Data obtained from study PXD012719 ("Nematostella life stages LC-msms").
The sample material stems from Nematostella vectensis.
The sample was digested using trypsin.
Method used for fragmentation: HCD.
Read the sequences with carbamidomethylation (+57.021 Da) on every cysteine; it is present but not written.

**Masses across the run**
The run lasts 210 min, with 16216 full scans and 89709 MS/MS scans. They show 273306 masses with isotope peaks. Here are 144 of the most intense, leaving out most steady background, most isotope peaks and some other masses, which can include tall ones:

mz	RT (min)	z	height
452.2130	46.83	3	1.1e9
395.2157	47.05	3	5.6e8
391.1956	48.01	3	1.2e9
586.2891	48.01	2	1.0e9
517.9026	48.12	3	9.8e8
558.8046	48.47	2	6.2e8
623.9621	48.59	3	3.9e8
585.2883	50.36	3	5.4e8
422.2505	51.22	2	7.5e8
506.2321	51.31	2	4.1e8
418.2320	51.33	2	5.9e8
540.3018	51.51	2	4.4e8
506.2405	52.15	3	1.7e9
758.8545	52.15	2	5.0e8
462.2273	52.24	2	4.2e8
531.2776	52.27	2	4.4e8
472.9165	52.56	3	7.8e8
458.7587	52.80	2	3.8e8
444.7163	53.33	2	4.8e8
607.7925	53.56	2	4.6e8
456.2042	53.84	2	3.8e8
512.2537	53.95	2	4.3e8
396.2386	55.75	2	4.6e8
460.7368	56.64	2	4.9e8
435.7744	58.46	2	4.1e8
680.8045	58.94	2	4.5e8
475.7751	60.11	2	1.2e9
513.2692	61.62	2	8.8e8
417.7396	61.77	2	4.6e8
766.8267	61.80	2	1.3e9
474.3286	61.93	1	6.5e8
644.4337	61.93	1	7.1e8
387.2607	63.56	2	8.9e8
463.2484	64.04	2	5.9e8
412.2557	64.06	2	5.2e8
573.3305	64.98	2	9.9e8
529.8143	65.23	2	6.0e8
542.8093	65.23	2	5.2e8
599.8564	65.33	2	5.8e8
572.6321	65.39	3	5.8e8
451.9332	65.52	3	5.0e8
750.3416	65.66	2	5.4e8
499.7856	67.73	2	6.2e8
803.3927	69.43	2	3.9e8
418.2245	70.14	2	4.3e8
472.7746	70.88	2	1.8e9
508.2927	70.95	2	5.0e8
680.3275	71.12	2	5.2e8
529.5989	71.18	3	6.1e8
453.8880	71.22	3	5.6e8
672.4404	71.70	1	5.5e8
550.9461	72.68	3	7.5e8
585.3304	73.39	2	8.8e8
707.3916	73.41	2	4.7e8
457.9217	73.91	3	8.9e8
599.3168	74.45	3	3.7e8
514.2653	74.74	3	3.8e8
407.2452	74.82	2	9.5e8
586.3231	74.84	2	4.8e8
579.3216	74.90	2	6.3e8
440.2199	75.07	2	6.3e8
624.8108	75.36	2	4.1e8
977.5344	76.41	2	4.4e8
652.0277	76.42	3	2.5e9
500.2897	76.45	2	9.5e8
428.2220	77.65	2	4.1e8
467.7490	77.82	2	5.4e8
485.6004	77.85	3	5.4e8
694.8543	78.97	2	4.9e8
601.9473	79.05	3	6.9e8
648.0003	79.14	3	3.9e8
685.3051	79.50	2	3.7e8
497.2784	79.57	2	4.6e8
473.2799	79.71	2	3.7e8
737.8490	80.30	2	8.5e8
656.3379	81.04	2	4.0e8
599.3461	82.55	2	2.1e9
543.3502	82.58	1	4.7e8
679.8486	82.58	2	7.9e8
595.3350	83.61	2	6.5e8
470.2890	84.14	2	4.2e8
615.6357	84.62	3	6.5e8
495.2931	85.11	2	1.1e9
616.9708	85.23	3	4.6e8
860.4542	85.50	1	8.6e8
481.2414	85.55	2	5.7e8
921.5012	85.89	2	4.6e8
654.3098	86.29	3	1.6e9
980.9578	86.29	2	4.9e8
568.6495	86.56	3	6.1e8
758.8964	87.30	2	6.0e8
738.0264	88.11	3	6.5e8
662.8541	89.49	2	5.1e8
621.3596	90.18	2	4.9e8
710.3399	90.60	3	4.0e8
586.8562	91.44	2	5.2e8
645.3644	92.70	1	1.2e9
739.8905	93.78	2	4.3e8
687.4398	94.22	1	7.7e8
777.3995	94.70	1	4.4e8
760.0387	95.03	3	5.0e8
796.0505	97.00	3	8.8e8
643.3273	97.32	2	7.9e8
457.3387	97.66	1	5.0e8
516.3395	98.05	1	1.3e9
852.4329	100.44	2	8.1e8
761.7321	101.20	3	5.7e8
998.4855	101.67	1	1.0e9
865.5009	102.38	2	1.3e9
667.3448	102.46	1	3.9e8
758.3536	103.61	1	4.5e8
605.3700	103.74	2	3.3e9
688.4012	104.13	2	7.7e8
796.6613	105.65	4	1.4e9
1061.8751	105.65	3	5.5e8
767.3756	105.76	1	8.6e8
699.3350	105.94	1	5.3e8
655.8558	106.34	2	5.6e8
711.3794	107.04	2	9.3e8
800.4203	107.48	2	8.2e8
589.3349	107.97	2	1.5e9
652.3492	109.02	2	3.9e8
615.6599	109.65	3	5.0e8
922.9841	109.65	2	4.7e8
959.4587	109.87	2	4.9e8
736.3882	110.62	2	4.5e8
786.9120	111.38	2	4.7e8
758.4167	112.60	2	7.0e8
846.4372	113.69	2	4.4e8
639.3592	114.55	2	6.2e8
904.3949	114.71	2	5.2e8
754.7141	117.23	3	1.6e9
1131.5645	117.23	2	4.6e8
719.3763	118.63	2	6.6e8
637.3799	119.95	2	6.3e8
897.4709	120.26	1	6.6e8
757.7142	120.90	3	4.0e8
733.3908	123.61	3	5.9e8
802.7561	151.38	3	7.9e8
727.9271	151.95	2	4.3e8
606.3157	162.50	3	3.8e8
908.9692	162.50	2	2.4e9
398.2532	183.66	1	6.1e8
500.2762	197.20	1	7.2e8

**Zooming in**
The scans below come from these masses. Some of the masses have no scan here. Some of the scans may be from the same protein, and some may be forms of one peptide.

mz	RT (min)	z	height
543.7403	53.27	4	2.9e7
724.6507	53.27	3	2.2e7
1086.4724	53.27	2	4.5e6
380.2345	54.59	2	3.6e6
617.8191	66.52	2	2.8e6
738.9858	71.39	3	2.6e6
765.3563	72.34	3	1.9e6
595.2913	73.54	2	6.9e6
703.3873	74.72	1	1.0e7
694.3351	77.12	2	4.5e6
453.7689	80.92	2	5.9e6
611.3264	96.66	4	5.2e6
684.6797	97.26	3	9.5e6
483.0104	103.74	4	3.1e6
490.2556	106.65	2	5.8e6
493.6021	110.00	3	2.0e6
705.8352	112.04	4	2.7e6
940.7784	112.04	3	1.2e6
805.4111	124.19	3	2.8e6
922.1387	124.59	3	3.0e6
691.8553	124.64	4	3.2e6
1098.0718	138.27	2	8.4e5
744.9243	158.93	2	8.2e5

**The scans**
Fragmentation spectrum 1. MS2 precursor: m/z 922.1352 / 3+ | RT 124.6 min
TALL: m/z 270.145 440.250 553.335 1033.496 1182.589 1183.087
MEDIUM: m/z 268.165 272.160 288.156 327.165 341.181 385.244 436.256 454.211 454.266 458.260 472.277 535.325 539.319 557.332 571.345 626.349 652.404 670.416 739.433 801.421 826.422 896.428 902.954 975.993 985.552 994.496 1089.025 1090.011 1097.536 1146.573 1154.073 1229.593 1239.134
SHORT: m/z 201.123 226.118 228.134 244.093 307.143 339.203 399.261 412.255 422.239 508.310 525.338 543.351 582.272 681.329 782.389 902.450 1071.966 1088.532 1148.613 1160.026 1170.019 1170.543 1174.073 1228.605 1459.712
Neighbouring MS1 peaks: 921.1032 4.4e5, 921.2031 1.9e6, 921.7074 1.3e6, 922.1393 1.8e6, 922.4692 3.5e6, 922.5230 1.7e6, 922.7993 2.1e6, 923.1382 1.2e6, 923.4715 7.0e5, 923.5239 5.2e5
Interpreted peaks:
m/z 307.143: y2
m/z 454.211: y3
m/z 582.272: y4
m/z 681.329: y5
m/z 782.389: y6
m/z 896.428: y7
m/z 1033.496: y8
m/z 1146.573: y9
m/z 801.421: y13^2+
m/z 902.450: y15^2+
m/z 975.993: y16^2+
m/z 1097.536: y18^2+
m/z 1154.073: y19^2+
m/z 1182.589: y20^2+
m/z 1239.134: y21^2+
m/z 826.422: y21^3+
m/z 288.156: b3
m/z 458.260: b5
m/z 571.345: b6
m/z 1228.605: y10-NH3
m/z 1088.532: y18-H2O^2+
m/z 1089.025: y18-NH3^2+
m/z 1174.073: y20-NH3^2+
m/z 270.145: b3-H2O
m/z 440.250: b5-H2O
m/z 553.335: b6-H2O
m/z 543.351: a6
m/z 201.123: internal TV
m/z 228.134: internal VQ
m/z 244.093: internal QD
m/z 412.255: internal LGLQ
m/z 902.954: y15^2+ M+1
m/z 1183.087: y20^2+ M+1
Putative IDs:
  TSVLGLQDFSDIDKVIHNTVQFCK - almost certain
Protein: ADP-ribosylglycohydrolase (NEMVEDRAFT_v1g243600, A7S8N1)

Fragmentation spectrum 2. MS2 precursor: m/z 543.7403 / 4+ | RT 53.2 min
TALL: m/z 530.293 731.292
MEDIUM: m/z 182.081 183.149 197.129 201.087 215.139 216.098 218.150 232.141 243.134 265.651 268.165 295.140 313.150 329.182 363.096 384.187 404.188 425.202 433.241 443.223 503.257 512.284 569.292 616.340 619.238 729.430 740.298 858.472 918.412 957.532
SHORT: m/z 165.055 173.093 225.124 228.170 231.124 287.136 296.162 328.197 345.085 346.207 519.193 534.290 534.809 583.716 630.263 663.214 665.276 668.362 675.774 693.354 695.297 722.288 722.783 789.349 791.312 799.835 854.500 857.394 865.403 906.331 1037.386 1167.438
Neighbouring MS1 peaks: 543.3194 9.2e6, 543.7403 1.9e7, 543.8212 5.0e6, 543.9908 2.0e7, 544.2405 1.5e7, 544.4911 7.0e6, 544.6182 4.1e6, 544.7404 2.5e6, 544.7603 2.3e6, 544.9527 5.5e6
Interpreted peaks:
m/z 218.150: y2
m/z 346.207: y3
m/z 433.241: y4
m/z 530.293: y5
m/z 265.651: y5^2+
m/z 693.354: y6
m/z 243.134: b2
m/z 740.298: b12^2+
m/z 328.197: y3-H2O
m/z 329.182: y3-NH3
m/z 512.284: y5-H2O
m/z 225.124: b2-H2O
m/z 296.162: b3-H2O
m/z 425.202: b4-H2O
m/z 630.263: b10-H2O^2+
m/z 731.292: b12-H2O^2+
m/z 215.139: a2
m/z 173.093: internal AE-CO
m/z 201.087: internal AE
m/z 216.098: internal SQ
m/z 287.136: internal SQA
m/z 295.140: internal PSQ-H2O
m/z 313.150: internal PSQ
m/z 345.085: internal CSD-H2O
m/z 363.096: internal CSD
m/z 384.187: internal PSQA
Putative IDs:
  ELAEMDKHYCSDYPSQAK - highly likely
Protein: ShKT domain-containing protein (NEMVEDRAFT_v1g241092, A7RW24)

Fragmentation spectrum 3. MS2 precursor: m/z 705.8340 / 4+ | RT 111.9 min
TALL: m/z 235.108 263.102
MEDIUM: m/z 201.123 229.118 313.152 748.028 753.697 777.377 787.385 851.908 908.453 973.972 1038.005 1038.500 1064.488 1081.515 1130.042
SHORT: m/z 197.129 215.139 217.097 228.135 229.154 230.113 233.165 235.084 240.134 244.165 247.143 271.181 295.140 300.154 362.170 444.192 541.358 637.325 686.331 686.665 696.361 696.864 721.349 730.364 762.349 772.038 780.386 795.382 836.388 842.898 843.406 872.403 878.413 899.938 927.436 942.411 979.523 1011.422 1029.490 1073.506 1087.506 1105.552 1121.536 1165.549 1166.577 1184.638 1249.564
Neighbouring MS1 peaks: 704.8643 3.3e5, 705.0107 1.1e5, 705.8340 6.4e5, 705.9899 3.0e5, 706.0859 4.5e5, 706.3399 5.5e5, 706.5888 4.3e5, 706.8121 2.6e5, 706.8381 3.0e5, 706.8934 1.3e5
Interpreted peaks:
m/z 541.358: y4
m/z 271.181: y4^2+
m/z 637.325: y9^2+
m/z 730.364: y10^2+
m/z 787.385: y11^2+
m/z 851.908: y12^2+
m/z 908.453: y13^2+
m/z 973.972: y14^2+
m/z 1038.005: y15^2+
m/z 1081.515: y16^2+
m/z 721.349: y16^3+
m/z 1130.042: y17^2+
m/z 753.697: y17^3+
m/z 1165.549: y18^2+
m/z 777.377: y18^3+
m/z 263.102: b2
m/z 362.170: b3
m/z 842.898: y12-H2O^2+
m/z 899.938: y13-NH3^2+
m/z 1029.490: y15-NH3^2+
m/z 1121.536: y17-NH3^2+
m/z 235.108: a2
m/z 201.123: internal VE-CO
m/z 229.118: internal VE
m/z 247.143: internal FV
m/z 295.140: internal PSQ-H2O
m/z 300.154: internal VEA
m/z 313.152: internal PSQ
m/z 444.192: internal PSQM
m/z 1038.500: y15^2+ M+1
Putative IDs:
  DFVEAPSQMLENWCWEKEPLRR - almost certain
Protein: Peptidase M3A/M3B catalytic domain-containing protein (NEMVEDRAFT_v1g178888, A7RJZ8)

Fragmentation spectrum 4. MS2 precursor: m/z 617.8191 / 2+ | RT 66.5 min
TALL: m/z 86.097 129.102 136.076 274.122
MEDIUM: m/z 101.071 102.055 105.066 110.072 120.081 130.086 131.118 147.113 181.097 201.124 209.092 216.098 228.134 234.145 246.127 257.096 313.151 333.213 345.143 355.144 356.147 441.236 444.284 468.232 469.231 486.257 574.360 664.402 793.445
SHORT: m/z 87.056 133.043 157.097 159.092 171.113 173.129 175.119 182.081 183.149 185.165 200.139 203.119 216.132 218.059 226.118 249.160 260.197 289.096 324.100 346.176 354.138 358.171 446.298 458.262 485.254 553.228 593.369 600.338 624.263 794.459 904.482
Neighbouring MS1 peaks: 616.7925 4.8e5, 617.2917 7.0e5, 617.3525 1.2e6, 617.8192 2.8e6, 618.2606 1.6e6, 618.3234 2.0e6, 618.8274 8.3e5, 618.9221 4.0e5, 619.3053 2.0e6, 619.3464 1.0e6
Interpreted peaks:
m/z 147.113: y1
m/z 234.145: y2
m/z 333.213: y3
m/z 446.298: y4
m/z 593.369: y5
m/z 664.402: y6
m/z 793.445: y7
m/z 129.102: y1-H2O
m/z 130.086: y1-NH3
m/z 216.132: y2-H2O
m/z 904.482: y8-NH3
m/z 209.092: b2-H2O
m/z 553.228: b5-H2O
m/z 624.263: b6-H2O
m/z 102.055: a1
m/z 313.151: internal PSQ
m/z 345.143: internal SQE
m/z 86.097: Imm-L/I
m/z 101.071: Imm-Q
m/z 120.081: Imm-F
Putative IDs:
  EPSQEAFLVSK - almost certain
Protein: Peptidase M3A/M3B catalytic domain-containing protein (NEMVEDRAFT_v1g178888, A7RJZ8)

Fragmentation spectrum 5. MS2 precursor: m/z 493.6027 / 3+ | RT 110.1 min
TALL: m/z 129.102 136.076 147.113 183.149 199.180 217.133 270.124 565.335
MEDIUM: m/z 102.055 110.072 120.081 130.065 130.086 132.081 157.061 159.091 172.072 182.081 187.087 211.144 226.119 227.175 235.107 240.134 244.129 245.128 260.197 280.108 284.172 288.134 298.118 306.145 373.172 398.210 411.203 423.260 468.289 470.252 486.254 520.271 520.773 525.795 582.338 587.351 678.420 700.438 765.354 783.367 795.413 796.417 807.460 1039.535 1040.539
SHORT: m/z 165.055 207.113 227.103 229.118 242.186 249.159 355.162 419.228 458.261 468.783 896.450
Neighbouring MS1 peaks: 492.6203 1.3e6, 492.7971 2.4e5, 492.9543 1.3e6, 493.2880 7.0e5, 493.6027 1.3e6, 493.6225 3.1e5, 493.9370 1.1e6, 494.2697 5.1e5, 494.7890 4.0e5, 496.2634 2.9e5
Interpreted peaks:
m/z 147.113: y1
m/z 260.197: y2
m/z 423.260: y3
m/z 565.335: y5
m/z 678.420: y6
m/z 807.460: y7
m/z 525.795: y9^2+
m/z 582.338: y10^2+
m/z 129.102: y1-H2O
m/z 130.086: y1-NH3
m/z 242.186: y2-H2O
m/z 298.118: b2-H2O
m/z 411.203: b3-H2O
m/z 783.367: b6-H2O
m/z 896.450: b7-H2O
m/z 102.055: a1
m/z 288.134: a2
m/z 306.145: internal AAY
m/z 355.162: internal DKE-H2O
m/z 373.172: internal DKE
m/z 419.228: internal IAAY
m/z 486.254: internal LDKE
m/z 136.076: Imm-Y
m/z 159.091: Imm-W
Putative IDs:
  EWLDKEIAAYLK - almost certain
Protein: ADP-ribosylglycohydrolase (NEMVEDRAFT_v1g243600, A7S8N1)

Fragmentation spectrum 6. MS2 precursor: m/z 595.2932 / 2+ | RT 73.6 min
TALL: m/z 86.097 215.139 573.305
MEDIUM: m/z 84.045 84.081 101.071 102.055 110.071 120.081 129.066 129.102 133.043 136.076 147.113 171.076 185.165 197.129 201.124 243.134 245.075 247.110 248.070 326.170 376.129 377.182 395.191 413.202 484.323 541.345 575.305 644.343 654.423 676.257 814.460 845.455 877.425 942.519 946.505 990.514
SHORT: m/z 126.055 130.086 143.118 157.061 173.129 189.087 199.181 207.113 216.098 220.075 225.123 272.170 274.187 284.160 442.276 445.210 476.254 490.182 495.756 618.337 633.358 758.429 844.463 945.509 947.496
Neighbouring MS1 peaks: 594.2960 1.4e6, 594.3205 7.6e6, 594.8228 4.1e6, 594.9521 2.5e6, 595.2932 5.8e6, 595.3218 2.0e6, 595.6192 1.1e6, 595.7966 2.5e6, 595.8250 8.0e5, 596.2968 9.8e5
Interpreted peaks:
m/z 274.187: y2
m/z 484.323: y4
m/z 541.345: y5
m/z 814.460: y7
m/z 942.519: y8
m/z 248.070: b2
m/z 376.129: b3
m/z 133.043: a1
m/z 220.075: a2
m/z 84.045: Imm-Q-NH3
m/z 86.097: Imm-L/I
m/z 101.071: Imm-Q
Putative IDs:
  CSQCIGPIRV - highly likely
Protein: ShKT domain-containing protein (NEMVEDRAFT_v1g241092, A7RW24)

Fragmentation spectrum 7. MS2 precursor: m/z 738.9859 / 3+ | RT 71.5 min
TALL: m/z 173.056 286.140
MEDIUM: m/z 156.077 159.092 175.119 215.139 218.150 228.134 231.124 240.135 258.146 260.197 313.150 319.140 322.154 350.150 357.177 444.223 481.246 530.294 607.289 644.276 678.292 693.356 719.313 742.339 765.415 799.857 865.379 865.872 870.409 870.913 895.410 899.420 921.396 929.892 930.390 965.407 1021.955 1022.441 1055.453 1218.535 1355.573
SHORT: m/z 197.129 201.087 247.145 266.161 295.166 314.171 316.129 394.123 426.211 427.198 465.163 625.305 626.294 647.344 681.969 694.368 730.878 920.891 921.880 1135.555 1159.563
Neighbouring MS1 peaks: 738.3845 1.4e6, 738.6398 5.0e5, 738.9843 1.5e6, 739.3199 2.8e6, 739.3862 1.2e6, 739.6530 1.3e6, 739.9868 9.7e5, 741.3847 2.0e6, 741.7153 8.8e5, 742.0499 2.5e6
Compared with scan 2, this peptide measures about 43.00 Da heavier. Recurring here: that scan's y2, y5 and y6. Moved by the same mass: scan 2's b2 to 286.140.
Interpreted peaks:
m/z 218.150: y2
m/z 530.294: y5
m/z 693.356: y6
m/z 895.410: y8
m/z 1055.453: y9
m/z 1355.573: y11
m/z 678.292: y11^2+
m/z 742.339: y12^2+
m/z 799.857: y13^2+
m/z 865.379: y14^2+
m/z 929.892: y15^2+
m/z 965.407: y16^2+
m/z 1021.955: y17^2+
m/z 173.056: b1
m/z 286.140: b2
m/z 357.177: b3
m/z 920.891: y15-H2O^2+
m/z 258.146: a2
m/z 201.087: internal AE
m/z 266.161: internal KH
m/z 313.150: internal PSQ
m/z 314.171: internal LAE
m/z 930.390: y15^2+ M+1
Putative IDs:
  [+43.0058]-ELAEMDKHYCSDYPSQAK - highly likely
Protein: ShKT domain-containing protein (NEMVEDRAFT_v1g241092, A7RW24)

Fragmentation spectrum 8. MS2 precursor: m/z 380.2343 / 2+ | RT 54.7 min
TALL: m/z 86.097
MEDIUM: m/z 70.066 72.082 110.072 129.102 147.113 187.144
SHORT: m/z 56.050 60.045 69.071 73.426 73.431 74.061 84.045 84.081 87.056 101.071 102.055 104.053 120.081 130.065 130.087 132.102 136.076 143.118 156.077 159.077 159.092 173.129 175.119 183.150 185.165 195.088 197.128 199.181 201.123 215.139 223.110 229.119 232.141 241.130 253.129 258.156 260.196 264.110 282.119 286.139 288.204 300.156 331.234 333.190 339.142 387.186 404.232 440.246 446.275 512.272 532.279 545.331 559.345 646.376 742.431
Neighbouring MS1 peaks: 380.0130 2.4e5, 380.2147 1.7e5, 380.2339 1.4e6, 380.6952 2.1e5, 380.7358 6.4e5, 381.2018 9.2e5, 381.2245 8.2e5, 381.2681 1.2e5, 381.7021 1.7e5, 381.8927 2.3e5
Interpreted peaks:
m/z 147.113: y1
m/z 260.196: y2
m/z 331.234: y3
m/z 559.345: y5
m/z 646.376: y6
m/z 201.123: b2
m/z 129.102: y1-H2O
m/z 130.087: y1-NH3
m/z 173.129: a2
m/z 229.119: internal DL
m/z 300.156: internal DLA
m/z 387.186: internal SDLA
m/z 60.045: Imm-S
m/z 84.081: Imm-K-NH3
m/z 86.097: Imm-L/I
Putative IDs:
  LSDLAIK - about even
  LSGELLK - less likely
More than one peptide fits the precursor and some of the fragments.
Protein: Peptidase M3A/M3B catalytic domain-containing protein (NEMVEDRAFT_v1g178888, A7RJZ8), if the peptide is right

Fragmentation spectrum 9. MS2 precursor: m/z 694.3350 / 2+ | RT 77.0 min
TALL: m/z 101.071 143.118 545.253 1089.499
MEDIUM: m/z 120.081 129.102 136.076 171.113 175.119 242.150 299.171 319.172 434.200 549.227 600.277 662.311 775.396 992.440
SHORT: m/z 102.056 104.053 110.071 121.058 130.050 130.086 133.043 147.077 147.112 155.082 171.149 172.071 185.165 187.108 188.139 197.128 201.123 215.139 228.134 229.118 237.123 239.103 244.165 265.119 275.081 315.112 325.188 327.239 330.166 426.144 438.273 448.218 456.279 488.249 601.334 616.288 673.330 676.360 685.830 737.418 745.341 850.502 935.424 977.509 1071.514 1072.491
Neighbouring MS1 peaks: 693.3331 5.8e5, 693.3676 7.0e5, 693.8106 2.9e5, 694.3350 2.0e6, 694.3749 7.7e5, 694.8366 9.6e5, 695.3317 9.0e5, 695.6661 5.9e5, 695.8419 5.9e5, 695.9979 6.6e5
Interpreted peaks:
m/z 175.119: y1
m/z 319.172: y3
m/z 434.200: y4
m/z 549.227: y5
m/z 662.311: y6
m/z 775.396: y7
m/z 935.424: y8
m/z 992.440: y9
m/z 1089.499: y10
m/z 545.253: y10^2+
m/z 171.113: b2
m/z 299.171: b3
m/z 600.277: y11-H2O^2+
m/z 143.118: a2
m/z 155.082: internal PG
m/z 201.123: internal LD-CO
m/z 229.118: internal LD
m/z 242.150: internal LQ
m/z 315.112: internal PGC
m/z 101.071: Imm-Q
m/z 133.043: Imm-C(cam)
Putative IDs:
  GLQPGCLLDDGSR - almost certain
Protein: Peptidase M3A/M3B catalytic domain-containing protein (NEMVEDRAFT_v1g178888, A7RJZ8)

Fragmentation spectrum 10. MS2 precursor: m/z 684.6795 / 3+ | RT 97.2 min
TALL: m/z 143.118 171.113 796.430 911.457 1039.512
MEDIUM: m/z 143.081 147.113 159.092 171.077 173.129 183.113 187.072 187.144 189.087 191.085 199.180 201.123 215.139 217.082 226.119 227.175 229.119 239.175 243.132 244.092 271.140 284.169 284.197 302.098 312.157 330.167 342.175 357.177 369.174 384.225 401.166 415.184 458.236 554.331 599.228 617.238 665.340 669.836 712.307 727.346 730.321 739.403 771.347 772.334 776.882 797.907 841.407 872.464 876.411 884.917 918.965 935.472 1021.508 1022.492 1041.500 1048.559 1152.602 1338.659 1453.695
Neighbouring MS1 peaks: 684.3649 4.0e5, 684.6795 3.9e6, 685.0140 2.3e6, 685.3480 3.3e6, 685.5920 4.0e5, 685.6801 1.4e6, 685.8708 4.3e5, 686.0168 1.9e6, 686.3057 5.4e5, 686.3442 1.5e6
Interpreted peaks: none made
Putative IDs: unidentified

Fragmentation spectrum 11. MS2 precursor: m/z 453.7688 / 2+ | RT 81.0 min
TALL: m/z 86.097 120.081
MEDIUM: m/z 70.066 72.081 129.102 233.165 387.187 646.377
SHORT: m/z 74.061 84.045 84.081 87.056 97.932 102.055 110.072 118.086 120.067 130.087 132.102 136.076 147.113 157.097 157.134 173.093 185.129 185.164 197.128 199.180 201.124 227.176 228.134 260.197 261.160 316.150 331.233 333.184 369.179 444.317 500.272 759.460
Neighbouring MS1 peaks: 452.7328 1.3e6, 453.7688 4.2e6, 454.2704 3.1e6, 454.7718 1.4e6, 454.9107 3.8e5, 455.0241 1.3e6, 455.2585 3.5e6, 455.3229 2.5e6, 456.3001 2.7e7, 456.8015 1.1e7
Interpreted peaks:
m/z 147.113: y1
m/z 260.197: y2
m/z 331.233: y3
m/z 444.317: y4
m/z 646.377: y6
m/z 759.460: y7
m/z 261.160: b2
m/z 129.102: y1-H2O
m/z 130.087: y1-NH3
m/z 233.165: a2
m/z 157.134: internal LA-CO
m/z 185.129: internal LA
m/z 201.124: internal LS
m/z 316.150: internal LSD
m/z 387.187: internal SDLA
m/z 84.081: Imm-K-NH3
m/z 86.097: Imm-L/I
m/z 120.081: Imm-F
Putative IDs:
  FLSDLAIK - almost certain
Protein: Peptidase M3A/M3B catalytic domain-containing protein (NEMVEDRAFT_v1g178888, A7RJZ8)

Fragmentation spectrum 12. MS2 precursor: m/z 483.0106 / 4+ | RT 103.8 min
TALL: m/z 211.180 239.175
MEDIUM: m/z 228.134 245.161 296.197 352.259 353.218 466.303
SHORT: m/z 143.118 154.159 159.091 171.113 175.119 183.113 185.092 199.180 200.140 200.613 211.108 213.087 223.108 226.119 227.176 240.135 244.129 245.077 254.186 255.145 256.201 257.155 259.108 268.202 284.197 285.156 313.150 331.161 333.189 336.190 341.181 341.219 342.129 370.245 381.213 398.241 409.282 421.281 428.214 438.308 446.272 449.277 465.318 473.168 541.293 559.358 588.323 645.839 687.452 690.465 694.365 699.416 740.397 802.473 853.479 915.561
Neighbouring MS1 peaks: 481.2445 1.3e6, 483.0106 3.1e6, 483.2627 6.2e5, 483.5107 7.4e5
Interpreted peaks:
m/z 175.119: y1
m/z 333.189: y3
m/z 446.272: y4
m/z 559.358: y5
m/z 687.452: y6
m/z 802.473: y7
m/z 915.561: y8
m/z 588.323: y10^2+
m/z 645.839: y11^2+
m/z 694.365: y12^2+
m/z 244.129: b2
m/z 331.161: b3
m/z 428.214: b4
m/z 541.293: b5
m/z 449.277: y8-H2O^2+
m/z 226.119: b2-H2O
m/z 313.150: b3-H2O
Putative IDs:
  DKSPIPDEMLDKLIASR via the M+1 peak - highly likely
Protein: Peptidase M3A/M3B catalytic domain-containing protein (NEMVEDRAFT_v1g178888, A7RJZ8)

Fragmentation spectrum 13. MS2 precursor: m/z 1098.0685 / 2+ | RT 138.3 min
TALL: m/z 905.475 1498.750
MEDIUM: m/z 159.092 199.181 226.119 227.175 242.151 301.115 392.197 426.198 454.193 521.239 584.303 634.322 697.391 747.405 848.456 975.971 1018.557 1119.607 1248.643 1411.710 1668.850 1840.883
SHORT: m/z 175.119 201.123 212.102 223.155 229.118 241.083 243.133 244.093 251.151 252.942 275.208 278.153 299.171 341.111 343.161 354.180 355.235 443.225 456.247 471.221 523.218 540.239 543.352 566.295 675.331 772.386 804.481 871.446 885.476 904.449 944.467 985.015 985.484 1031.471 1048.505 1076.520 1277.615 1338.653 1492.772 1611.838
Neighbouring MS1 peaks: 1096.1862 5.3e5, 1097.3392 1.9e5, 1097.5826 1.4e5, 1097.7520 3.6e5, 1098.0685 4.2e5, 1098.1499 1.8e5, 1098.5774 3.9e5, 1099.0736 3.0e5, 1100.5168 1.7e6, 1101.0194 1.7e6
Interpreted peaks:
m/z 278.153: y2
m/z 392.197: y3
m/z 521.239: y4
m/z 634.322: y5
m/z 747.405: y6
m/z 848.456: y7
m/z 905.475: y8
m/z 1018.557: y9
m/z 1119.607: y10
m/z 1248.643: y11
m/z 1411.710: y12
m/z 1498.750: y13
m/z 1611.838: y14
m/z 1668.850: y15
m/z 1840.883: y17
m/z 227.175: b2
m/z 355.235: b3
m/z 584.303: b6
m/z 697.391: b7
m/z 1076.520: b10
m/z 975.971: y18-H2O^2+
m/z 566.295: b6-H2O
m/z 199.181: a2
m/z 201.123: internal IS
m/z 242.151: internal IQ
m/z 243.133: internal LE
m/z 244.093: internal EN
m/z 299.171: internal IQG
m/z 301.115: internal QGD
m/z 343.161: internal GDGI
Putative IDs:
  IIQGDGISYETLGTILENMK - almost certain
Protein: Nicotinamide phosphoribosyltransferase (NEMVEDRAFT_v1g135670, A7SWS1)

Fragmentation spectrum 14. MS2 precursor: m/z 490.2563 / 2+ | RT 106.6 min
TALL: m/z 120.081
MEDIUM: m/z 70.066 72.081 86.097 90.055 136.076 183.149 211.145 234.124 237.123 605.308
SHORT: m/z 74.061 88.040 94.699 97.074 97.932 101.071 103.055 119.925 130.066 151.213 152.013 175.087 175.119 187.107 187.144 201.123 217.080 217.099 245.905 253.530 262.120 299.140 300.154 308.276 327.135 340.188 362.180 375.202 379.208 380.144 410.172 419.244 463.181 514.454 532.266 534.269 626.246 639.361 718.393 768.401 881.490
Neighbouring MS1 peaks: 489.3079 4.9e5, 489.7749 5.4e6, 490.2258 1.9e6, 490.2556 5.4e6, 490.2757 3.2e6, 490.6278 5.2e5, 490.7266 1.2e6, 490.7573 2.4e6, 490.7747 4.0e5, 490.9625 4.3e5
Interpreted peaks:
m/z 175.119: y1
m/z 419.244: y3
m/z 534.269: y4
m/z 605.308: y5
m/z 718.393: y6
m/z 262.120: b2
m/z 375.202: b3
m/z 234.124: a2
m/z 300.154: internal LAD
m/z 86.097: Imm-L/I
m/z 88.040: Imm-D
m/z 120.081: Imm-F
Putative IDs:
  NFLADMLR - almost certain
Protein: ShKT domain-containing protein (NEMVEDRAFT_v1g241092, A7RW24)
Probably mixed in: PLEFLFGR (2+, m/z 489.78): b2 211.145, b3 340.188, y3 379.208, y5 639.361, y6 768.401, y7 881.490

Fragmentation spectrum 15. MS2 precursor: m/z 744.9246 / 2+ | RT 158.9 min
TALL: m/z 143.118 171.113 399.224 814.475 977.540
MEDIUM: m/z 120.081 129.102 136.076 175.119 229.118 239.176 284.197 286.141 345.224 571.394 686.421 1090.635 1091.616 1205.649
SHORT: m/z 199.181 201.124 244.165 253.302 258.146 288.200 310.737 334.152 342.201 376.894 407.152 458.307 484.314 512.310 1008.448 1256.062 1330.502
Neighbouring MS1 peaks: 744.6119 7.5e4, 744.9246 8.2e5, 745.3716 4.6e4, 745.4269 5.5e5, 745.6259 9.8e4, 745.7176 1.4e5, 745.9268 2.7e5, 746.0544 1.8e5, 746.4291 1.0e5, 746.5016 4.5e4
Interpreted peaks:
m/z 175.119: y1
m/z 288.200: y2
m/z 345.224: y3
m/z 458.307: y4
m/z 571.394: y5
m/z 686.421: y6
m/z 814.475: y7
m/z 977.540: y8
m/z 1090.635: y9
m/z 1205.649: y10
m/z 171.113: b2
m/z 284.197: b3
m/z 399.224: b4
m/z 512.310: b5
m/z 143.118: a2
m/z 484.314: a5
m/z 201.124: internal LD-CO
m/z 229.118: internal LD
m/z 342.201: internal LLD
m/z 407.152: internal YQD
m/z 136.076: Imm-Y
Putative IDs:
  GLLDIYQDLLGLR - almost certain
Protein: Peptidase M3A/M3B catalytic domain-containing protein (NEMVEDRAFT_v1g178888, A7RJZ8)

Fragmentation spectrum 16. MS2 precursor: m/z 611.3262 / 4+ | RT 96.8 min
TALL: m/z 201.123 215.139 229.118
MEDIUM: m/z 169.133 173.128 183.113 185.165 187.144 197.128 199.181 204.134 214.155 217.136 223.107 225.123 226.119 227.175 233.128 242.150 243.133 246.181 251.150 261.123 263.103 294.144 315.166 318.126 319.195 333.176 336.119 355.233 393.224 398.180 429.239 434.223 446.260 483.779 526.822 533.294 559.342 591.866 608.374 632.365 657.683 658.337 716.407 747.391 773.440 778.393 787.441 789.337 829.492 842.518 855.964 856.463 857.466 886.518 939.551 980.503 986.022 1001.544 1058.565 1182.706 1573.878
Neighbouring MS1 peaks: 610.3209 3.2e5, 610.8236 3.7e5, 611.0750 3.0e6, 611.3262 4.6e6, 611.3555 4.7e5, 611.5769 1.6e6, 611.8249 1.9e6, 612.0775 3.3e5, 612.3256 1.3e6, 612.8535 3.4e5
Interpreted peaks:
m/z 319.195: y3
m/z 434.223: y4
m/z 533.294: y5
m/z 632.365: y6
m/z 857.466: y8
m/z 429.239: y8^2+
m/z 658.337: y18^3+
m/z 242.150: b2
m/z 355.233: b3
m/z 201.123: y2-NH3
m/z 225.123: b2-NH3
m/z 608.374: b6-H2O
m/z 214.155: a2
Putative IDs:
  QILLGTFDQEIHTSPQVVDTAK via the M+2 peak - highly likely
Protein: Peptidase M3A/M3B catalytic domain-containing protein (NEMVEDRAFT_v1g178888, A7RJZ8)

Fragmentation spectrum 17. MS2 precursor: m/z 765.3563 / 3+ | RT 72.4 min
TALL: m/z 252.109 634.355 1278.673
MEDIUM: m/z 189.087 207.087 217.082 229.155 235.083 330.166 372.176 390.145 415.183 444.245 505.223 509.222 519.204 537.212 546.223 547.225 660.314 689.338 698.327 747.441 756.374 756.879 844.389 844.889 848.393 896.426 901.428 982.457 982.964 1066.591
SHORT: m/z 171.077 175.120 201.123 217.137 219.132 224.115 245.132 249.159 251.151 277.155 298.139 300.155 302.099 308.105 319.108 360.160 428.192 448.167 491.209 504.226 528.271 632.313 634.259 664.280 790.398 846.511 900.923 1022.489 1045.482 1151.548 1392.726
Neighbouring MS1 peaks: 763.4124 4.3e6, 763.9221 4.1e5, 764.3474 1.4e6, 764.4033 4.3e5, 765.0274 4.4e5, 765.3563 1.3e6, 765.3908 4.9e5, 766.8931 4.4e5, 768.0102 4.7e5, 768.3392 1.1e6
Interpreted peaks:
m/z 444.245: y4
m/z 689.338: y7
m/z 790.398: y8
m/z 1022.489: y10
m/z 1151.548: y11
m/z 844.889: y16^2+
m/z 901.428: y17^2+
m/z 982.964: y18^2+
m/z 217.082: b2
m/z 330.166: b3
m/z 189.087: a2
Putative IDs:
  TDIYIN[+0.9840]GEHVETMTSSAPAEK - more likely than not
  TDIYINGEHVETMTSSAPAEK via the M+1 peak - less likely
The 1 Da shift has two readings: isotope or deamidation.
Protein: Uncharacterized protein (NEMVEDRAFT_v1g162091, A7RRZ1), if the peptide is right

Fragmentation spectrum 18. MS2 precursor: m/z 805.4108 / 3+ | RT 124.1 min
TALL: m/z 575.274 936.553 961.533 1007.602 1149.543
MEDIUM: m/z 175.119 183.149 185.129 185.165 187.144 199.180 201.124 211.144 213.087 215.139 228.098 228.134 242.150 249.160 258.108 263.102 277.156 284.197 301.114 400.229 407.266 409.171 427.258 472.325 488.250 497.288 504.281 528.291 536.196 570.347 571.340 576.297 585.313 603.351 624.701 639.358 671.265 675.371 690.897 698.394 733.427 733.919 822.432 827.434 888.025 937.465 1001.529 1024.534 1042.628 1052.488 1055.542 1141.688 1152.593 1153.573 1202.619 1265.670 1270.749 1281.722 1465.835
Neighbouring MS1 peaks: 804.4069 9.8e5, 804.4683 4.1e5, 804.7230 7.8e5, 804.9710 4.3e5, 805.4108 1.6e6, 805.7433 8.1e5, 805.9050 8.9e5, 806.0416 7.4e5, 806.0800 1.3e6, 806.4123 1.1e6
Interpreted peaks:
m/z 576.297: y5
m/z 675.371: y6
m/z 822.432: y7
m/z 937.465: y8
m/z 1052.488: y9
m/z 1149.543: y10
m/z 575.274: y10^2+
m/z 277.156: b2
m/z 1024.534: b8
m/z 1152.593: b10
m/z 1265.670: b11
m/z 249.160: a2
m/z 242.150: internal LAG
Putative IDs:
  LYFTKEELAGLPDDFVNSLDK - highly likely
Protein: Peptidase M3A/M3B catalytic domain-containing protein (NEMVEDRAFT_v1g178888, A7RJZ8)

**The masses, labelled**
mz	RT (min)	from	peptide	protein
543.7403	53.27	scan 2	ELAEMDKHYCSDYPSQAK	ShKT domain-containing protein (A7RW24)
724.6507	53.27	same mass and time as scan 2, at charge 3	ELAEMDKHYCSDYPSQAK	ShKT domain-containing protein (A7RW24)
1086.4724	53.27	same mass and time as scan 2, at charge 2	ELAEMDKHYCSDYPSQAK	ShKT domain-containing protein (A7RW24)
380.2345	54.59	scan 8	LSDLAIK (uncertain)	Peptidase M3A/M3B catalytic domain-containing protein (A7RJZ8), if the peptide is right
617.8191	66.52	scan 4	EPSQEAFLVSK	Peptidase M3A/M3B catalytic domain-containing protein (A7RJZ8)
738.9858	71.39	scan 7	[+43.0058]-ELAEMDKHYCSDYPSQAK	ShKT domain-containing protein (A7RW24)
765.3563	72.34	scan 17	TDIYIN[+0.9840]GEHVETMTSSAPAEK (uncertain)	Uncharacterized protein (A7RRZ1), if the peptide is right
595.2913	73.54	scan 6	CSQCIGPIRV	ShKT domain-containing protein (A7RW24)
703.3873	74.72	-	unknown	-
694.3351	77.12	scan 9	GLQPGCLLDDGSR	Peptidase M3A/M3B catalytic domain-containing protein (A7RJZ8)
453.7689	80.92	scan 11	FLSDLAIK	Peptidase M3A/M3B catalytic domain-containing protein (A7RJZ8)
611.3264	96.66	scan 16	QILLGTFDQEIHTSPQVVDTAK via the M+2 peak	Peptidase M3A/M3B catalytic domain-containing protein (A7RJZ8)
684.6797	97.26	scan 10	unknown	-
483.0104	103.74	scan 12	DKSPIPDEMLDKLIASR via the M+1 peak	Peptidase M3A/M3B catalytic domain-containing protein (A7RJZ8)
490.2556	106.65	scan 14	NFLADMLR	ShKT domain-containing protein (A7RW24)
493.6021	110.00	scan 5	EWLDKEIAAYLK	ADP-ribosylglycohydrolase (A7S8N1)
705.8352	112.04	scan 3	DFVEAPSQMLENWCWEKEPLRR	Peptidase M3A/M3B catalytic domain-containing protein (A7RJZ8)
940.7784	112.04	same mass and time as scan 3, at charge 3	DFVEAPSQMLENWCWEKEPLRR	Peptidase M3A/M3B catalytic domain-containing protein (A7RJZ8)
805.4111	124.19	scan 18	LYFTKEELAGLPDDFVNSLDK	Peptidase M3A/M3B catalytic domain-containing protein (A7RJZ8)
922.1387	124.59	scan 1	TSVLGLQDFSDIDKVIHNTVQFCK	ADP-ribosylglycohydrolase (A7S8N1)
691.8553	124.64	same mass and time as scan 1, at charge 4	TSVLGLQDFSDIDKVIHNTVQFCK	ADP-ribosylglycohydrolase (A7S8N1)
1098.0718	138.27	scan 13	IIQGDGISYETLGTILENMK	Nicotinamide phosphoribosyltransferase (A7SWS1)
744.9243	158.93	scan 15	GLLDIYQDLLGLR	Peptidase M3A/M3B catalytic domain-containing protein (A7RJZ8)

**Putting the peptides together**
- Scans 1 and 5: 2 peptides of ADP-ribosylglycohydrolase (NEMVEDRAFT_v1g243600, A7S8N1). These scans cover residues 3-26 and 166-177 of its 185 residues.
- Scans 2, 6, 7 and 14: 3 peptides of ShKT domain-containing protein (NEMVEDRAFT_v1g241092, A7RW24). These scans cover residues 4-11, 43-60 and 122-131 of its 131 residues.
- Scans 3, 4, 9, 11, 12, 15, 16 and 18: 8 peptides of Peptidase M3A/M3B catalytic domain-containing protein (NEMVEDRAFT_v1g178888, A7RJZ8). These scans cover residues 175-195, 280-287, 354-366, 415-427, 485-506, 513-529, 540-561 and 652-662 of its 666 residues. Scan 8 may belong here too.